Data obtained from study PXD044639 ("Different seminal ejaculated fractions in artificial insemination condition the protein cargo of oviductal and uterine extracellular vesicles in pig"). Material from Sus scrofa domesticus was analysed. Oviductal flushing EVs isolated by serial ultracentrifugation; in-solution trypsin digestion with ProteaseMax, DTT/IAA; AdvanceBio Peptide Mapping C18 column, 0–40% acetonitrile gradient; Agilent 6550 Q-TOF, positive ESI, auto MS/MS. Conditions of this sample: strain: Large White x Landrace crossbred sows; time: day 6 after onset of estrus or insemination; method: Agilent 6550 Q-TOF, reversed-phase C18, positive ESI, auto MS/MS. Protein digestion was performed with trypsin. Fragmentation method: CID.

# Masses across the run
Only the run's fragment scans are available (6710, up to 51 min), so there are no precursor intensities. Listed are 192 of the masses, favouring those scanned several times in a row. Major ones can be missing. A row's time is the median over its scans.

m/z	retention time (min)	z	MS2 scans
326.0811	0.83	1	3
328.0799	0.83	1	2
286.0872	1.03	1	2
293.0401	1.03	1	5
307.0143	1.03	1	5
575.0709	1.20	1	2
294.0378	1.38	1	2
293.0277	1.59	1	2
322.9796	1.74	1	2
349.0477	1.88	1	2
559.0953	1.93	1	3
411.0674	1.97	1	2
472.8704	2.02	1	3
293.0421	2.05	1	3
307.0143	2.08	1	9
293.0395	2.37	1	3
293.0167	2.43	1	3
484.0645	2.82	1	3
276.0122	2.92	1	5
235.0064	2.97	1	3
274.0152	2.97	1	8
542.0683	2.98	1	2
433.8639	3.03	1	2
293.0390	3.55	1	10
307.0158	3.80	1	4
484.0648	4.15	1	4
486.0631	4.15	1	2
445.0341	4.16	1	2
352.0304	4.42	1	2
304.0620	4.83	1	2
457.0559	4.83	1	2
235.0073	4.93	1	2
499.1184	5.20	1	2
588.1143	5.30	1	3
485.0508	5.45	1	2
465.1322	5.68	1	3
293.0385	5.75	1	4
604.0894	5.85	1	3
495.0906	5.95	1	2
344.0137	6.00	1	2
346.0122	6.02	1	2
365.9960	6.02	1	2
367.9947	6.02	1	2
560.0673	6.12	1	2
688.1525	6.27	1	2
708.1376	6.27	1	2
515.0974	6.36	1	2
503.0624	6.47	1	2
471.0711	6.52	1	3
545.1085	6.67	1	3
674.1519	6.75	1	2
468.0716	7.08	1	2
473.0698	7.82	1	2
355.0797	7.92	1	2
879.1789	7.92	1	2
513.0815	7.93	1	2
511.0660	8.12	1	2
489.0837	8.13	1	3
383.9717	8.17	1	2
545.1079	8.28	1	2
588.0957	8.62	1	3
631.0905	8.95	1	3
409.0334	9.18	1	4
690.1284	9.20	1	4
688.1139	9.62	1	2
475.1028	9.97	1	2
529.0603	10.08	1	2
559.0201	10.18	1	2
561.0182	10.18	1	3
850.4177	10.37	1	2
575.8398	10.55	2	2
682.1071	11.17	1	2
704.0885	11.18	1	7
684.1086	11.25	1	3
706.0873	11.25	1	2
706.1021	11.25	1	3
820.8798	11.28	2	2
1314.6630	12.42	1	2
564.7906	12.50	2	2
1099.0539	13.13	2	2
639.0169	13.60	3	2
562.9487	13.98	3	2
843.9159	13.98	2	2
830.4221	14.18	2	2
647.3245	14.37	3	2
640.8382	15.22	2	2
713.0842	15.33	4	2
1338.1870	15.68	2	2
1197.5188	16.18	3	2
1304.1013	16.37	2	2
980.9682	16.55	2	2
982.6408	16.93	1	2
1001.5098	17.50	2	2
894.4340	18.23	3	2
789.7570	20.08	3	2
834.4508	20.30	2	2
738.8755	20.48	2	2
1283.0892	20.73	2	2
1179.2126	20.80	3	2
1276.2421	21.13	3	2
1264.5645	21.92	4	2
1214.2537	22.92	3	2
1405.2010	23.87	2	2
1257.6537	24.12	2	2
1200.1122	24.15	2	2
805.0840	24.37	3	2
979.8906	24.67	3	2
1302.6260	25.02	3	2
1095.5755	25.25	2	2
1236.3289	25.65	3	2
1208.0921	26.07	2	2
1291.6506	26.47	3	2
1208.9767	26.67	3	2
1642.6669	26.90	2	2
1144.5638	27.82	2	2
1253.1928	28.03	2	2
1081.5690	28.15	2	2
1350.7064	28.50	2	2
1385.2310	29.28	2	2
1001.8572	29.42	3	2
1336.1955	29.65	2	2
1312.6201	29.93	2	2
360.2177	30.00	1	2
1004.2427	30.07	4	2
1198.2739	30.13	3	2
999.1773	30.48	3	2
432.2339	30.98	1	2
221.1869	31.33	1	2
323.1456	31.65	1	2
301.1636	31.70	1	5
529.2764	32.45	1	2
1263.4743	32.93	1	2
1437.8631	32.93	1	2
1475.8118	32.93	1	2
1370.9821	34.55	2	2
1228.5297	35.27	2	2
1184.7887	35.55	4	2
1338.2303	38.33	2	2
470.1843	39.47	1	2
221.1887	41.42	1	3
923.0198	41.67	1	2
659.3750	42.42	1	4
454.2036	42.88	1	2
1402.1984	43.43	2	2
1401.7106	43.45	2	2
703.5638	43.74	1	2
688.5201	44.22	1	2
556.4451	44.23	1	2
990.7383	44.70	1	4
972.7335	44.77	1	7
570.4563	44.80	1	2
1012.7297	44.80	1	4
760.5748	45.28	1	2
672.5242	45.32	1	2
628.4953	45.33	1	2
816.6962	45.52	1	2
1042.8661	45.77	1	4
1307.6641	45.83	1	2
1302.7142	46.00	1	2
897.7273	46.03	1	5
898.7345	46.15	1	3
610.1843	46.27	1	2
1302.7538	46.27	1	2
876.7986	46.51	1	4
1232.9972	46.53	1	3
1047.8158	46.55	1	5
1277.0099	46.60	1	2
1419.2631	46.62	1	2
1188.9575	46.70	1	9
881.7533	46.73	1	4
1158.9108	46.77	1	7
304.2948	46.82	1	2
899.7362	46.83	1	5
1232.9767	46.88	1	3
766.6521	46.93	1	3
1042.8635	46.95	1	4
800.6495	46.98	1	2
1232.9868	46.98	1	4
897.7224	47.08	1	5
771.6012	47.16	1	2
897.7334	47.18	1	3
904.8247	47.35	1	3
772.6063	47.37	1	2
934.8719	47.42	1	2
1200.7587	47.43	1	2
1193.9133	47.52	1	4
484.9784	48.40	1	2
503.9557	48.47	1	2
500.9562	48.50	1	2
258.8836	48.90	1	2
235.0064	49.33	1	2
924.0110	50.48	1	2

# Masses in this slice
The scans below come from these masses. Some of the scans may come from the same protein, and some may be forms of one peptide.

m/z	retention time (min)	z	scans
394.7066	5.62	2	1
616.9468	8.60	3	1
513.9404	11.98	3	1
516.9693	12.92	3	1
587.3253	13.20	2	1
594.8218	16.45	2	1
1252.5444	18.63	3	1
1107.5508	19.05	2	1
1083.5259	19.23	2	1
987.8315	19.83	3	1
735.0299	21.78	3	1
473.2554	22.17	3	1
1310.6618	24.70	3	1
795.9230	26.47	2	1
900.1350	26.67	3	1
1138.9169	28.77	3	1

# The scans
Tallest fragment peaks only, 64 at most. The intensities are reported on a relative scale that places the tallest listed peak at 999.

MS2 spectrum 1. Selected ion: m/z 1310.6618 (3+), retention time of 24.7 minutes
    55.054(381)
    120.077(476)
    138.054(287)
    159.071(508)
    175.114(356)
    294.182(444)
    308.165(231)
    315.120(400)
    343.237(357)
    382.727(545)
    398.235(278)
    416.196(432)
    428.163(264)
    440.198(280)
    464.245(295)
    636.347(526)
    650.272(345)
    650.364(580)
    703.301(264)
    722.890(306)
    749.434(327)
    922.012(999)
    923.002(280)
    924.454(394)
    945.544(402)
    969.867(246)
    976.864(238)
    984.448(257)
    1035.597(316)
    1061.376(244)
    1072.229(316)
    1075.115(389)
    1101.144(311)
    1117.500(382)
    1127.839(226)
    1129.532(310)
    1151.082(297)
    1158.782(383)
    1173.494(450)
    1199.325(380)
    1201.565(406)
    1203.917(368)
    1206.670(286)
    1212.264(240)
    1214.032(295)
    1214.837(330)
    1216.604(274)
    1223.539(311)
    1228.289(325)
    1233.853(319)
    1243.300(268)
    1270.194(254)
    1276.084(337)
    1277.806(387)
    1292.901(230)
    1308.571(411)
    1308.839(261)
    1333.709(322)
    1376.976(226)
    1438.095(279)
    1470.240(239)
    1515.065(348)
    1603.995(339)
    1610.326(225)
Sequence: TQPVGPTVDGGAQVQQAVNIEC[Carbamidomethyl]LSDFAEAPVLSVQFR via the M+2 peak
Chance of being right: 0.45
Close rivals: TQPVGPTVDGGAQVQQAVN[Deamidated]IEC[Carbamidomethyl]LSDFAEAPVLSVQFR via the M+1 peak, 0.05
Either deamidation, or the instrument picked a heavier isotope.
From: Adaptor related protein complex 2 subunit alpha 2 (AP2A2, A0A5G2R890), if the peptide is right
Assignments (first sequence):
y5	636.347
y6	749.434
y8	945.544

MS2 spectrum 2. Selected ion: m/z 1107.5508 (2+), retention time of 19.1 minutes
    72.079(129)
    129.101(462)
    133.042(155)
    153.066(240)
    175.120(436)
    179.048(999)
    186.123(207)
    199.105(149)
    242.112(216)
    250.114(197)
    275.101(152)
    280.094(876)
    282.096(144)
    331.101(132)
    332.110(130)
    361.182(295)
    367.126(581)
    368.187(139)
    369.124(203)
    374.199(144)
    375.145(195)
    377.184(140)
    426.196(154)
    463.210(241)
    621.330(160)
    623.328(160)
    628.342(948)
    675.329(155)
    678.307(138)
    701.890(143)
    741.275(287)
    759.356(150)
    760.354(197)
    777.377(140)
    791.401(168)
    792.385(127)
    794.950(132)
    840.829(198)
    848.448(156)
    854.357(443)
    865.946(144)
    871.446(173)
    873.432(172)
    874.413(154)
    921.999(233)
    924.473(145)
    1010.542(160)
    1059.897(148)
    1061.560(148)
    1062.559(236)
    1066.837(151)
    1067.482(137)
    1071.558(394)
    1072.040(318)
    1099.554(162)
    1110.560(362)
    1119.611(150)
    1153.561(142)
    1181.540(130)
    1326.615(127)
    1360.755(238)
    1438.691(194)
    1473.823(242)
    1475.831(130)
Sequence: STGKPTLYNVSLVLSDTASTC[Carbamidomethyl]
Chance of being right: 0.90
From: Ig mu chain C region (A0A8D0SB03)
Assignments:
y1	179.048
y2	280.094
y3	367.126
y7	741.275
y8	854.357
y11	1153.561
b4	374.199
b8	848.448
b10	1061.560
b13	1360.755
b14	1473.823
b18^2	924.473
int YNV	377.184
imm V	72.079
imm C(cam)	133.042

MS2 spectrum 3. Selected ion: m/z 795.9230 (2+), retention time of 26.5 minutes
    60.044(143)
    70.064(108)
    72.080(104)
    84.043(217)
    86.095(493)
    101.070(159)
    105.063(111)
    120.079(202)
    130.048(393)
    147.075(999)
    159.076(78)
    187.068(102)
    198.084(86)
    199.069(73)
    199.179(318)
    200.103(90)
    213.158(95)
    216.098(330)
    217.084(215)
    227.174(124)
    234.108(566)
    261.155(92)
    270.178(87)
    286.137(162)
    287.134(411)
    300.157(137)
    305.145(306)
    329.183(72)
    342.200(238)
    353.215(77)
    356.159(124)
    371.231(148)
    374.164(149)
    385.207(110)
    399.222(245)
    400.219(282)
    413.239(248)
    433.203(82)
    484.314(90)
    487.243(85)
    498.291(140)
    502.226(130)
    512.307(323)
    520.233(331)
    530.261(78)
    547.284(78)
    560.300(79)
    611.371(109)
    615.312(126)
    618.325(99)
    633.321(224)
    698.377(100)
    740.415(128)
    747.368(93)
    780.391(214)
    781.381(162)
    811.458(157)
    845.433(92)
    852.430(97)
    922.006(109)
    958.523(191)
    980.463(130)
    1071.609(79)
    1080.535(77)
Sequence: LLDAVVEAFLSQASQ
Chance of being right: 0.99
From: Mucin 4, cell surface associated (A0A4X1TNC5)
Assignments:
y1	147.075
y2	234.108
y3	305.145
y4	433.203
y5	520.233
y6	633.321
y7	780.391
y9	980.463
b2	227.174
b3	342.200
b4	413.239
b5	512.307
b6	611.371
b7	740.415
b8	811.458
b9	958.523
b10	1071.609
y1-NH3	130.048
y2-H2O	216.098
y2-NH3	217.084
y3-H2O	287.134
y5-H2O	502.226
y6-H2O	615.312
a2	199.179
a5	484.314
int AS	159.076
int QA	200.103
int AVV	270.178
int DAV	286.137
int LDA	300.157
int LSQ	329.183
int SQAS	374.164
int DAVV	385.207
int LDAV	399.222
int LSQA	400.219
imm S	60.044
imm V	72.080
imm E-H2O	84.043
imm L/I	86.095
imm Q	101.070
imm F	120.079

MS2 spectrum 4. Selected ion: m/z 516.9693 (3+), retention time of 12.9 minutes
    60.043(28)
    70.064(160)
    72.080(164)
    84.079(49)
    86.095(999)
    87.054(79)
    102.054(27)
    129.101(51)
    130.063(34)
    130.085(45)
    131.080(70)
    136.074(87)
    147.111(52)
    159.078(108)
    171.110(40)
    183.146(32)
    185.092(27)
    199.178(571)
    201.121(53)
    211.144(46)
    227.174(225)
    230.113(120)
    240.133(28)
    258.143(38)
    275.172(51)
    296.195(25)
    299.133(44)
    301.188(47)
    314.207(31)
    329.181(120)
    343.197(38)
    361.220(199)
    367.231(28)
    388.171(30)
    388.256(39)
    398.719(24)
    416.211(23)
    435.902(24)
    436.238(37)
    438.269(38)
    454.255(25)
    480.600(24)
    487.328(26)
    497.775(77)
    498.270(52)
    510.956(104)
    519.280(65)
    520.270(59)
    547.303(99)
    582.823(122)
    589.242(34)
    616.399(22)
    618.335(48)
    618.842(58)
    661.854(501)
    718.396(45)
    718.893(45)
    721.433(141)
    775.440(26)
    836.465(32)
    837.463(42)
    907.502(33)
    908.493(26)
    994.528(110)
Sequence: unknown

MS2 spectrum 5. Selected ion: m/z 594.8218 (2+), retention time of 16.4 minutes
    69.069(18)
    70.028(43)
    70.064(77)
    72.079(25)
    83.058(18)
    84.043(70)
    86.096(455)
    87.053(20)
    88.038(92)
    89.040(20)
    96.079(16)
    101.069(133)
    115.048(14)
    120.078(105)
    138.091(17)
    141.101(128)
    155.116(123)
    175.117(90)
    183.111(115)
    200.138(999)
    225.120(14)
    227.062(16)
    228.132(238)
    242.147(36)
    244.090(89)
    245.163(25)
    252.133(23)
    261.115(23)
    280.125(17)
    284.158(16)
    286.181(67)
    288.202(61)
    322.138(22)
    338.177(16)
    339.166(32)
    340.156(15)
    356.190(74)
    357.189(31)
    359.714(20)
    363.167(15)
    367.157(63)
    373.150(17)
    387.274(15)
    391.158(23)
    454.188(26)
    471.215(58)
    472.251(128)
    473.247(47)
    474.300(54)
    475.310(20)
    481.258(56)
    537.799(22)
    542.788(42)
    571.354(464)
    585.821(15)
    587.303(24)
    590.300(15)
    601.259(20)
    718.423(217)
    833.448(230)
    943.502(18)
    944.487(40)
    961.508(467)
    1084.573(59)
Sequence: NIQDFPSVLR
Chance of being right: 0.99
From: Ig mu chain C region (A0A8D0SB03)
Assignments:
y1	175.117
y2	288.202
y3	387.274
y4	474.300
y5	571.354
y5^2	286.181
y6	718.423
y6^2	359.714
y7	833.448
y8	961.508
y8^2	481.258
y9^2	537.799
b2	228.132
b3	356.190
b4	471.215
y8-H2O	943.502
y8-NH3	944.487
y8-H2O^2	472.251
b3-H2O	338.177
b3-NH3	339.166
b4-NH3	454.188
b5-NH3	601.259
a2	200.138
precursor-H2O^2	585.821
int IQ	242.147
int QD	244.090
int PSV	284.158
int QDF	391.158
imm P	70.064
imm V	72.079
imm Q-NH3	84.043
imm L/I	86.096
imm D	88.038
imm Q	101.069
imm F	120.078
imm D+i	89.040

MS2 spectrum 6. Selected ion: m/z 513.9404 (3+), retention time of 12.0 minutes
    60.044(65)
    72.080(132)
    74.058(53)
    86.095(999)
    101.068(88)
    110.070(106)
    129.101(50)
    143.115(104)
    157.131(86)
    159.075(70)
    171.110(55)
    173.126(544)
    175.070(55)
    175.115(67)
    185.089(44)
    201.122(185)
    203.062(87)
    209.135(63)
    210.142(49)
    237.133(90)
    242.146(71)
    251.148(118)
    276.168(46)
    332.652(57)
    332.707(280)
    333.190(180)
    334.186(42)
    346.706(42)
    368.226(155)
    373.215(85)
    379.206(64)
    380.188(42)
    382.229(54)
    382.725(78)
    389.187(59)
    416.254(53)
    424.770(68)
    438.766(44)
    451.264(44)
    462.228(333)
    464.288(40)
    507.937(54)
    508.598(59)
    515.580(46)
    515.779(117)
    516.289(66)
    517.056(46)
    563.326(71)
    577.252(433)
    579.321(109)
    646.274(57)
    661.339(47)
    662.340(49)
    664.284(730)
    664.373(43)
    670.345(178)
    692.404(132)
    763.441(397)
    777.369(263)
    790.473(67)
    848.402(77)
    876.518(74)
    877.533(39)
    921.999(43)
Sequence: TVLHQIALSDESAR
Chance of being right: 0.99
From: Sodium-dependent phosphate transport protein 2B (A0A8D1W0N8)
Assignments:
y1	175.115
y3	333.190
y4	462.228
y5	577.252
y6	664.284
y6^2	332.652
y7	777.369
y7^2	389.187
y8	848.402
y12^2	670.345
b2	201.122
b4	451.264
b5	579.321
b6	692.404
b6^2	346.706
b7	763.441
b7^2	382.229
b8	876.518
b8^2	438.766
y6-H2O	646.274
y7-H2O^2	380.188
y12-H2O^2	661.339
b7-H2O^2	373.215
a2	173.126
precursor-H2O^3	507.937
int SA	159.075
int QI	242.146
int LH	251.148
int LHQ	379.206
imm S	60.044
imm V	72.080
imm L/I	86.095
imm H	110.070

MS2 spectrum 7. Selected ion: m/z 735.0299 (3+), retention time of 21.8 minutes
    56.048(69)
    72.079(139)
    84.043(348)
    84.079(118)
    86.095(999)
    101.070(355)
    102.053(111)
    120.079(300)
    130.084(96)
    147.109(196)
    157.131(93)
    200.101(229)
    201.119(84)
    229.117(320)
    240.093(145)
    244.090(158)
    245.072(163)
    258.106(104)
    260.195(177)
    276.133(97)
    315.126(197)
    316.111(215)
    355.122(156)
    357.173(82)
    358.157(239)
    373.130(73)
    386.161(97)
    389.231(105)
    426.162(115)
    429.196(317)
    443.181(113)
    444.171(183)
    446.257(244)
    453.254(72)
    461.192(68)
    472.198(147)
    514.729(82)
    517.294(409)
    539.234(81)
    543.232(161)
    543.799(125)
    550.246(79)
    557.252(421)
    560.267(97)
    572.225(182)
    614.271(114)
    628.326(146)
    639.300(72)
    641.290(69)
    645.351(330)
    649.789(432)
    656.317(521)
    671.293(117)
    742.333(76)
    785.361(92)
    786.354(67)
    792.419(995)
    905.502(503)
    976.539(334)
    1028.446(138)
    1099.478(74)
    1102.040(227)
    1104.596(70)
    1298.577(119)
Sequence: IDEAQVEQDAQALFQAGELK
Chance of being right: 0.99
From: Annexin (A0A8D0ZKN2)
Assignments:
y2	260.195
y4	446.257
y5	517.294
y6	645.351
y7	792.419
y8	905.502
y8^2	453.254
y9	976.539
y10	1104.596
b2	229.117
b3	358.157
b4	429.196
b5	557.252
b6	656.317
b7	785.361
b9	1028.446
b10	1099.478
b12	1298.577
y1-NH3	130.084
y6-NH3	628.326
y10-H2O^2	543.799
a2	201.119
precursor^2	1102.040
int AQ	200.101
int QD	244.090
int EQ	258.106
int FQ	276.133
int QDA	315.126
int DEA	316.111
int EQD-H2O	355.122
int QVE	357.173
int EQD	373.130
int DAQA	386.161
int QDAQ	443.181
int DEAQ	444.171
int VEQD	472.198
imm V	72.079
imm E-H2O	84.043
imm K-NH3	84.079
imm L/I	86.095
imm Q	101.070
imm E	102.053
imm F	120.079

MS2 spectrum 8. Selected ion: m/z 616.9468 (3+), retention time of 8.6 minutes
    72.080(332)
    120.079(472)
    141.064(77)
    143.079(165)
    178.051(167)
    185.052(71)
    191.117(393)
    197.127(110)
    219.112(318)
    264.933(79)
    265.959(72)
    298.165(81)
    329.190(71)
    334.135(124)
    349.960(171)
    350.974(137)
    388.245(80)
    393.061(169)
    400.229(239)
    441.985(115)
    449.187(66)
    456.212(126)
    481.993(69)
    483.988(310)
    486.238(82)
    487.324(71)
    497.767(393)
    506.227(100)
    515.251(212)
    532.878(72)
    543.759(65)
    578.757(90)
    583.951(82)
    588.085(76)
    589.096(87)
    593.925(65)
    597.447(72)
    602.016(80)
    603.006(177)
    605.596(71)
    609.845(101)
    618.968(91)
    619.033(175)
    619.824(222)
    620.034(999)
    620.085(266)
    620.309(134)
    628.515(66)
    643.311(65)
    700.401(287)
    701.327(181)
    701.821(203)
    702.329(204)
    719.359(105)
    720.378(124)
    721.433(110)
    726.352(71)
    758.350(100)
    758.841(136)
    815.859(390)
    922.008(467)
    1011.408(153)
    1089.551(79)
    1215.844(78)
Sequence: AFDNPAM[Oxidation]DKEAQDGAPR
Chance of being right: 0.90
From: Sodium-dependent phosphate transport protein 2B (A0A8D1W0N8)
Assignments:
y4	400.229
y5	515.251
y6	643.311
y10^2	543.759
y13^2	701.327
y14^2	758.350
y15^2	815.859
b2	219.112
b3	334.135
a2	191.117
imm F	120.079

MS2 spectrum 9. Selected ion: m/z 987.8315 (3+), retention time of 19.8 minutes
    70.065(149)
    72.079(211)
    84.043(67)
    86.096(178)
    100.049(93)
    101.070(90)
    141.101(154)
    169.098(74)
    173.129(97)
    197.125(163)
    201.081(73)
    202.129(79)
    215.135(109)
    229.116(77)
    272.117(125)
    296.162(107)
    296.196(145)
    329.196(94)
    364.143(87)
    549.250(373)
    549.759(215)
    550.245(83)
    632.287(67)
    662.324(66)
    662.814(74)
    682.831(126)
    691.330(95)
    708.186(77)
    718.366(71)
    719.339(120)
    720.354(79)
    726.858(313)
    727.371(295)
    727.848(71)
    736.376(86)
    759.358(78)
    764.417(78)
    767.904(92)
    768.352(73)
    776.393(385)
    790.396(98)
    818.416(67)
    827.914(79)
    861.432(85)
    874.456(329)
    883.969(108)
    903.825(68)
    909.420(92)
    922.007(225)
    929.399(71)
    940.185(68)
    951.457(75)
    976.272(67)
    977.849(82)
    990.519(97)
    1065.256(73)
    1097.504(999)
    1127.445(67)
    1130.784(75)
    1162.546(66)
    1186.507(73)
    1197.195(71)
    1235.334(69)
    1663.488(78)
Sequence: EIAEAYLGHPVSNAVITVPAYFNDSQR
Chance of being right: 0.60
From: Heat shock 70 kDa protein 1B (HSPA1B, Q6S4N2), if the peptide is right
Assignments:
y7	929.399
y9	1097.504
y9^2	549.250
b7	790.396
b13^2	691.330
b14^2	726.858
b15^2	776.393
b3-H2O	296.162
b13-NH3^2	682.831
b17-H2O^2	874.456
a2	215.135
int PA-CO	141.101
int PA	169.098
imm P	70.065
imm V	72.079
imm L/I	86.096
imm Q	101.070

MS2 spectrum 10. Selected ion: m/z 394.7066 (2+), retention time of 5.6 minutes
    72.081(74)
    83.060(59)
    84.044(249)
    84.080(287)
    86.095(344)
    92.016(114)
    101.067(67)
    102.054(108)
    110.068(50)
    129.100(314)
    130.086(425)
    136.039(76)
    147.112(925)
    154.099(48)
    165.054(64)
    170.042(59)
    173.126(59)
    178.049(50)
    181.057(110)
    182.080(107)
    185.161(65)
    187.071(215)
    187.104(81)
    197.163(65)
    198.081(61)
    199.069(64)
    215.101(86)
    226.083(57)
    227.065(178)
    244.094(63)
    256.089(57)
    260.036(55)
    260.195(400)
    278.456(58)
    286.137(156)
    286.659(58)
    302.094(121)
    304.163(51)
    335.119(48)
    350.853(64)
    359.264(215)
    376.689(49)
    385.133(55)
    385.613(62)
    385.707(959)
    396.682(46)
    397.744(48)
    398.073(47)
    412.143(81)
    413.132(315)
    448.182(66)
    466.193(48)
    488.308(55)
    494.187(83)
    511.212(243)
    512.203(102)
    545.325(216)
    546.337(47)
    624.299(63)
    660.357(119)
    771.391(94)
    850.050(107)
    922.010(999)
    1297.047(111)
Sequence: QDGEVLK
Chance of being right: 0.99
From: Ig mu chain C region (A0A8D0SB03)
Assignments:
y1	147.112
y2	260.195
y3	359.264
y4	488.308
y5	545.325
y6	660.357
b2	244.094
y1-NH3	130.086
b2-H2O	226.083
b2-NH3	227.065
b4-H2O	412.143
b4-NH3	413.132
b5-H2O	511.212
b5-NH3	512.203
b6-H2O	624.299
precursor-H2O^2	385.707
int GE	187.071
int GEV	286.137
int DGE	302.094
imm V	72.081
imm E-H2O	84.044
imm K-NH3	84.080
imm L/I	86.095
imm E	102.054

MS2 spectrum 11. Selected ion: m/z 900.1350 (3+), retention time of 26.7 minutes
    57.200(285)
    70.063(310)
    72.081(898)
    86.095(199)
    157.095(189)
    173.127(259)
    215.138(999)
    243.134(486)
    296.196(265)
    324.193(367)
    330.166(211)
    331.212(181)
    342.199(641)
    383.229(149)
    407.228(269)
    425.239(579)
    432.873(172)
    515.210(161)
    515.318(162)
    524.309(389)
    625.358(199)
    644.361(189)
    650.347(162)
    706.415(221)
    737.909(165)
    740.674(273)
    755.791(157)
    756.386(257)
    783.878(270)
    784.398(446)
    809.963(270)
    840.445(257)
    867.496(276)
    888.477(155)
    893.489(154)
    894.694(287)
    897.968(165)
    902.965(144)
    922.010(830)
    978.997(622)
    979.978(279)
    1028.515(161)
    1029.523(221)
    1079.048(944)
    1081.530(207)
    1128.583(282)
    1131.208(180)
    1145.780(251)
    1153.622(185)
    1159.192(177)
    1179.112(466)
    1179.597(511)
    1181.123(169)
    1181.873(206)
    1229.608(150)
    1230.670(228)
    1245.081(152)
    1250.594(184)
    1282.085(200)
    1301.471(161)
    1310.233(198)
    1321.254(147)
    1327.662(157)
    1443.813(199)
Sequence: ELVTVTVYNLGTAINTLSSEFDRR
Chance of being right: 0.90
From: Fibrocystin-L (PKHD1L1, A0A8D0SJH6)
Assignments:
y15^2	840.445
y17^2	978.997
y18^2	1028.515
y19^2	1079.048
y20^2	1128.583
y21^2	1179.112
b2	243.134
b3	342.199
b3-H2O	324.193
b4-H2O	425.239
b5-H2O	524.309
b6-H2O	625.358
a2	215.138
imm V	72.081
imm L/I	86.095

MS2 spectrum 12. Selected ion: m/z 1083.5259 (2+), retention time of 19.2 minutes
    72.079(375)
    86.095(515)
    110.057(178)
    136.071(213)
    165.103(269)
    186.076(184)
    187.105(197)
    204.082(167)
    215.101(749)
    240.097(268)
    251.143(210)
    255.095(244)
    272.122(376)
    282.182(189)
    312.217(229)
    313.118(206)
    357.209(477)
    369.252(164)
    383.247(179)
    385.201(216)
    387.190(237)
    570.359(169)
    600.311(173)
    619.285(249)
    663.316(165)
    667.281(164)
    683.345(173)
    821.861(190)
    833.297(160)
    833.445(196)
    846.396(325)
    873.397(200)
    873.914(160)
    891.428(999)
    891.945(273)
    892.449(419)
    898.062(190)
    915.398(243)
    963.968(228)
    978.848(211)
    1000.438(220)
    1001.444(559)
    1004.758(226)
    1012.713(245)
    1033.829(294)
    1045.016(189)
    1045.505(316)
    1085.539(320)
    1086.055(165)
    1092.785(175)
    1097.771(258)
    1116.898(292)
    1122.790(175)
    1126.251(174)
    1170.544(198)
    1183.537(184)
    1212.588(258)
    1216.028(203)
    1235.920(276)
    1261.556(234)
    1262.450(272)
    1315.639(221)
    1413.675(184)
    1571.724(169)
Sequence: DVGLPLC[Carbamidomethyl]QALVEAQNGNPDR
Chance of being right: 0.90
From: Tetratricopeptide repeat protein 38 (A0A8D0N9Z2)
Assignments:
y9	1000.438
y11	1212.588
y14	1571.724
y16^2	891.428
b2	215.101
b3	272.122
a2	187.105
int PLC[Carbamidomethyl]QAL	683.345
imm V	72.079
imm L/I	86.095

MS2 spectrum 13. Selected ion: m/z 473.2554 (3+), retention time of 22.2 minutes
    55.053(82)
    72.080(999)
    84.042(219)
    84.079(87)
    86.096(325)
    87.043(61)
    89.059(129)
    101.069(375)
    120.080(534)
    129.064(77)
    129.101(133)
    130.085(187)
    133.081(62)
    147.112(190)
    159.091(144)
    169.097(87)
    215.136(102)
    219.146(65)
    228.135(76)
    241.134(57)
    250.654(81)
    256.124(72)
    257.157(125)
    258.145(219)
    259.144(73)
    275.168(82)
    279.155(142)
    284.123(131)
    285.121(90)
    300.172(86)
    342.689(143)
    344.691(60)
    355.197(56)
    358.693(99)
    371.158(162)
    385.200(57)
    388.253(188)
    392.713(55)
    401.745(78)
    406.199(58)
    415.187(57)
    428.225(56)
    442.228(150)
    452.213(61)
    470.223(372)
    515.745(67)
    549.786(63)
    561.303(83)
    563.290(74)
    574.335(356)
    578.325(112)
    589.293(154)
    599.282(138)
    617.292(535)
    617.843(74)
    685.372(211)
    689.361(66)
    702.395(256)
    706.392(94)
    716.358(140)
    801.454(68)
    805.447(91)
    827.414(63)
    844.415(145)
Sequence: SPADVFVQWLQK
Chance of being right: 0.99
From: Ig mu chain C region (A0A8D0SB03)
Assignments:
y1	147.112
y2	275.168
y3	388.253
y4	574.335
y5	702.395
y6	801.454
b3	256.124
b4	371.158
b5	470.223
b6	617.292
b7	716.358
b8	844.415
y1-H2O	129.101
y1-NH3	130.085
y2-NH3	258.145
y4-NH3^2	279.155
y5-NH3	685.372
b5-H2O	452.213
b6-H2O	599.282
a3	228.135
a5	442.228
a6	589.293
int PA	169.097
int PAD	284.123
int WL	300.172
int QWL	428.225
imm V	72.080
imm K-NH3	84.079
imm L/I	86.096
imm Q	101.069
imm F	120.080
imm W	159.091

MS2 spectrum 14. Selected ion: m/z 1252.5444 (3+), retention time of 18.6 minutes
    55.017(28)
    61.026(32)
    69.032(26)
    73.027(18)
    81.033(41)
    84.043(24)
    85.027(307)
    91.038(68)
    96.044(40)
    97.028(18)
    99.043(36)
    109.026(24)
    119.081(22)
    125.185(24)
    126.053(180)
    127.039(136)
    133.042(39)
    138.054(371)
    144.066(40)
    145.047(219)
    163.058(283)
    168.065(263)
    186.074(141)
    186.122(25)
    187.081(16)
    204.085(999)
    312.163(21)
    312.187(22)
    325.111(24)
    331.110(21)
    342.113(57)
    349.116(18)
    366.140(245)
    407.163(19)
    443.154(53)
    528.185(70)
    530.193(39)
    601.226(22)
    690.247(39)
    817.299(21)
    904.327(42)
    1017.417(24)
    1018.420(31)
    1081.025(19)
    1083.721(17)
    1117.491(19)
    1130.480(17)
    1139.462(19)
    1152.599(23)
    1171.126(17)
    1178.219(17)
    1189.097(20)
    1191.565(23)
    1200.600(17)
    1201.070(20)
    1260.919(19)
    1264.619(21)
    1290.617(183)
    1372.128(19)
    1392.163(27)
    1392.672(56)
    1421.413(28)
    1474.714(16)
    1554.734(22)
Sequence: STGKPTLYN[Glycan:HexNAc2Hex6]VSLVLSDTASTC[Carbamidomethyl]Y
Chance of being right: 0.90
From: Ig mu chain C region (A0A8D0SB03)
Assignments:
y2	342.113
y3	443.154
y4	530.193
y5	601.226
y7	817.299
y8	904.327
y9	1017.417
ox HexNAc fragment	138.054
ox HexNAc fragment	144.066
ox HexNAc-2H2O	168.065
ox HexNAc-H2O	186.074
ox HexNAc	204.085
ox HexHexNAc	366.140
ox Hex2HexNAc	528.185
Y0^2	1189.097
Y1^2	1290.617
Y2^2	1392.163
int GK	186.122
int STC[Carbamidomethyl]	349.116
imm C(cam)	133.042
Y2^2+i	1392.672

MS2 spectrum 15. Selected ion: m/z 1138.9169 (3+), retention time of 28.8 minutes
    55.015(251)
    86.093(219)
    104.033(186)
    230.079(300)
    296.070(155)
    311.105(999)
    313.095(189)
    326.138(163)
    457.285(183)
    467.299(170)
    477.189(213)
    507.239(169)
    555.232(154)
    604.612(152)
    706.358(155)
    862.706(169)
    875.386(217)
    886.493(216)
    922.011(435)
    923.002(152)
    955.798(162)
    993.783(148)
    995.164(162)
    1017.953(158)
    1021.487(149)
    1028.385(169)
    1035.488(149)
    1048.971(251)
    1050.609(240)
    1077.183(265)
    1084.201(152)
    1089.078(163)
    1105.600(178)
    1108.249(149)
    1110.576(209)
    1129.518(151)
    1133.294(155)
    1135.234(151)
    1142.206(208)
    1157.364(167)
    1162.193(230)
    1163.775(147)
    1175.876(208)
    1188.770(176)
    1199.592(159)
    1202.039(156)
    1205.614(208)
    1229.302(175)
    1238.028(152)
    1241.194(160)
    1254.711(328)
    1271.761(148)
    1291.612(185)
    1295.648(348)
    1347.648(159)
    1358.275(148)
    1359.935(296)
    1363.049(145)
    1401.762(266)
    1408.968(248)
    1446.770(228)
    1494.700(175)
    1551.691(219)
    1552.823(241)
Sequence: no reliable match

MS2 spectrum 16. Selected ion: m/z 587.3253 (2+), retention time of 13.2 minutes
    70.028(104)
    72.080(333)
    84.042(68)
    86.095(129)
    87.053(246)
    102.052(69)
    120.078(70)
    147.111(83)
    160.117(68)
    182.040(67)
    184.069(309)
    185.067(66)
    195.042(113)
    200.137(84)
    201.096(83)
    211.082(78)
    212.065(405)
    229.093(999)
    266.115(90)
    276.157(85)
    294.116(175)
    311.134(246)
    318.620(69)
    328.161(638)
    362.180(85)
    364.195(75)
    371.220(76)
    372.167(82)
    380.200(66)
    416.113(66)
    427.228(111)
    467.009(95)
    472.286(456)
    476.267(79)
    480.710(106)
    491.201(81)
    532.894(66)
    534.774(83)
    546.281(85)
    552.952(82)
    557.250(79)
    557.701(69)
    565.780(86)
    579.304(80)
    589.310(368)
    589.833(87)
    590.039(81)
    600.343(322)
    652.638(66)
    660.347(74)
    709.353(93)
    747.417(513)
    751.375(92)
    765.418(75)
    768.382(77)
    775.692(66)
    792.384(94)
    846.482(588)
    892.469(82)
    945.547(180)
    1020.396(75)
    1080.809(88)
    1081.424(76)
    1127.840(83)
Sequence: NNVVFQPISR
Chance of being right: 0.99
From: Mucin 4, cell surface associated (A0A4X1TNC5)
Assignments:
y4	472.286
y5	600.343
y6	747.417
y7	846.482
y8	945.547
b2	229.093
b3	328.161
b4	427.228
b2-H2O	211.082
b2-NH3	212.065
b3-NH3	311.134
a2	201.096
imm V	72.080
imm L/I	86.095
imm F	120.078

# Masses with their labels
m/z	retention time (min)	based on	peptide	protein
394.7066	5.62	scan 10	QDGEVLK	Ig mu chain C region (A0A8D0SB03)
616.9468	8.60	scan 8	AFDNPAM[Oxidation]DKEAQDGAPR	Sodium-dependent phosphate transport protein 2B (A0A8D1W0N8)
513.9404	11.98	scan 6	TVLHQIALSDESAR	Sodium-dependent phosphate transport protein 2B (A0A8D1W0N8)
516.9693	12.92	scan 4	unknown	-
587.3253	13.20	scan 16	NNVVFQPISR	Mucin 4, cell surface associated (A0A4X1TNC5)
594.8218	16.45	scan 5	NIQDFPSVLR	Ig mu chain C region (A0A8D0SB03)
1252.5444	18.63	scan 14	STGKPTLYN[Glycan:HexNAc2Hex6]VSLVLSDTASTC[Carbamidomethyl]Y	Ig mu chain C region (A0A8D0SB03)
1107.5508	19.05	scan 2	STGKPTLYNVSLVLSDTASTC[Carbamidomethyl]	Ig mu chain C region (A0A8D0SB03)
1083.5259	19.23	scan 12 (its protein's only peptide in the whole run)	DVGLPLC[Carbamidomethyl]QALVEAQNGNPDR	Tetratricopeptide repeat protein 38 (A0A8D0N9Z2) (rests on one peptide)
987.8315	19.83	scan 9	EIAEAYLGHPVSNAVITVPAYFNDSQR (uncertain)	HSPA1B, if the peptide is right
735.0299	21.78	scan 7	IDEAQVEQDAQALFQAGELK	Annexin (A0A8D0ZKN2)
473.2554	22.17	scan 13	SPADVFVQWLQK	Ig mu chain C region (A0A8D0SB03)
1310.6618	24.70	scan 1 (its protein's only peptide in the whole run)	TQPVGPTVDGGAQVQQAVNIEC[Carbamidomethyl]LSDFAEAPVLSVQFR via the M+2 peak (only a guess)	AP2A2, if the peptide is right (rests on one peptide)
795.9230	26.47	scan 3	LLDAVVEAFLSQASQ	Mucin 4, cell surface associated (A0A4X1TNC5)
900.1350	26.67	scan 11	ELVTVTVYNLGTAINTLSSEFDRR	PKHD1L1
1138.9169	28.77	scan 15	unknown	-

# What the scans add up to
- Scans 2, 5, 10, 13 and 14: 5 peptides of Ig mu chain C region (A0A8D0SB03). These scans cover residues 124-133, 333-339, 428-439 and 505-526 of its 526 residues.
- Scans 3 and 16: 2 peptides of Mucin 4, cell surface associated (A0A4X1TNC5). These scans cover residues 1017-1031 and 1042-1051 of its 1180 residues.
- Scans 6 and 8: 2 peptides of Sodium-dependent phosphate transport protein 2B (A0A8D1W0N8). These scans cover residues 269-282 and 645-661 of its 671 residues.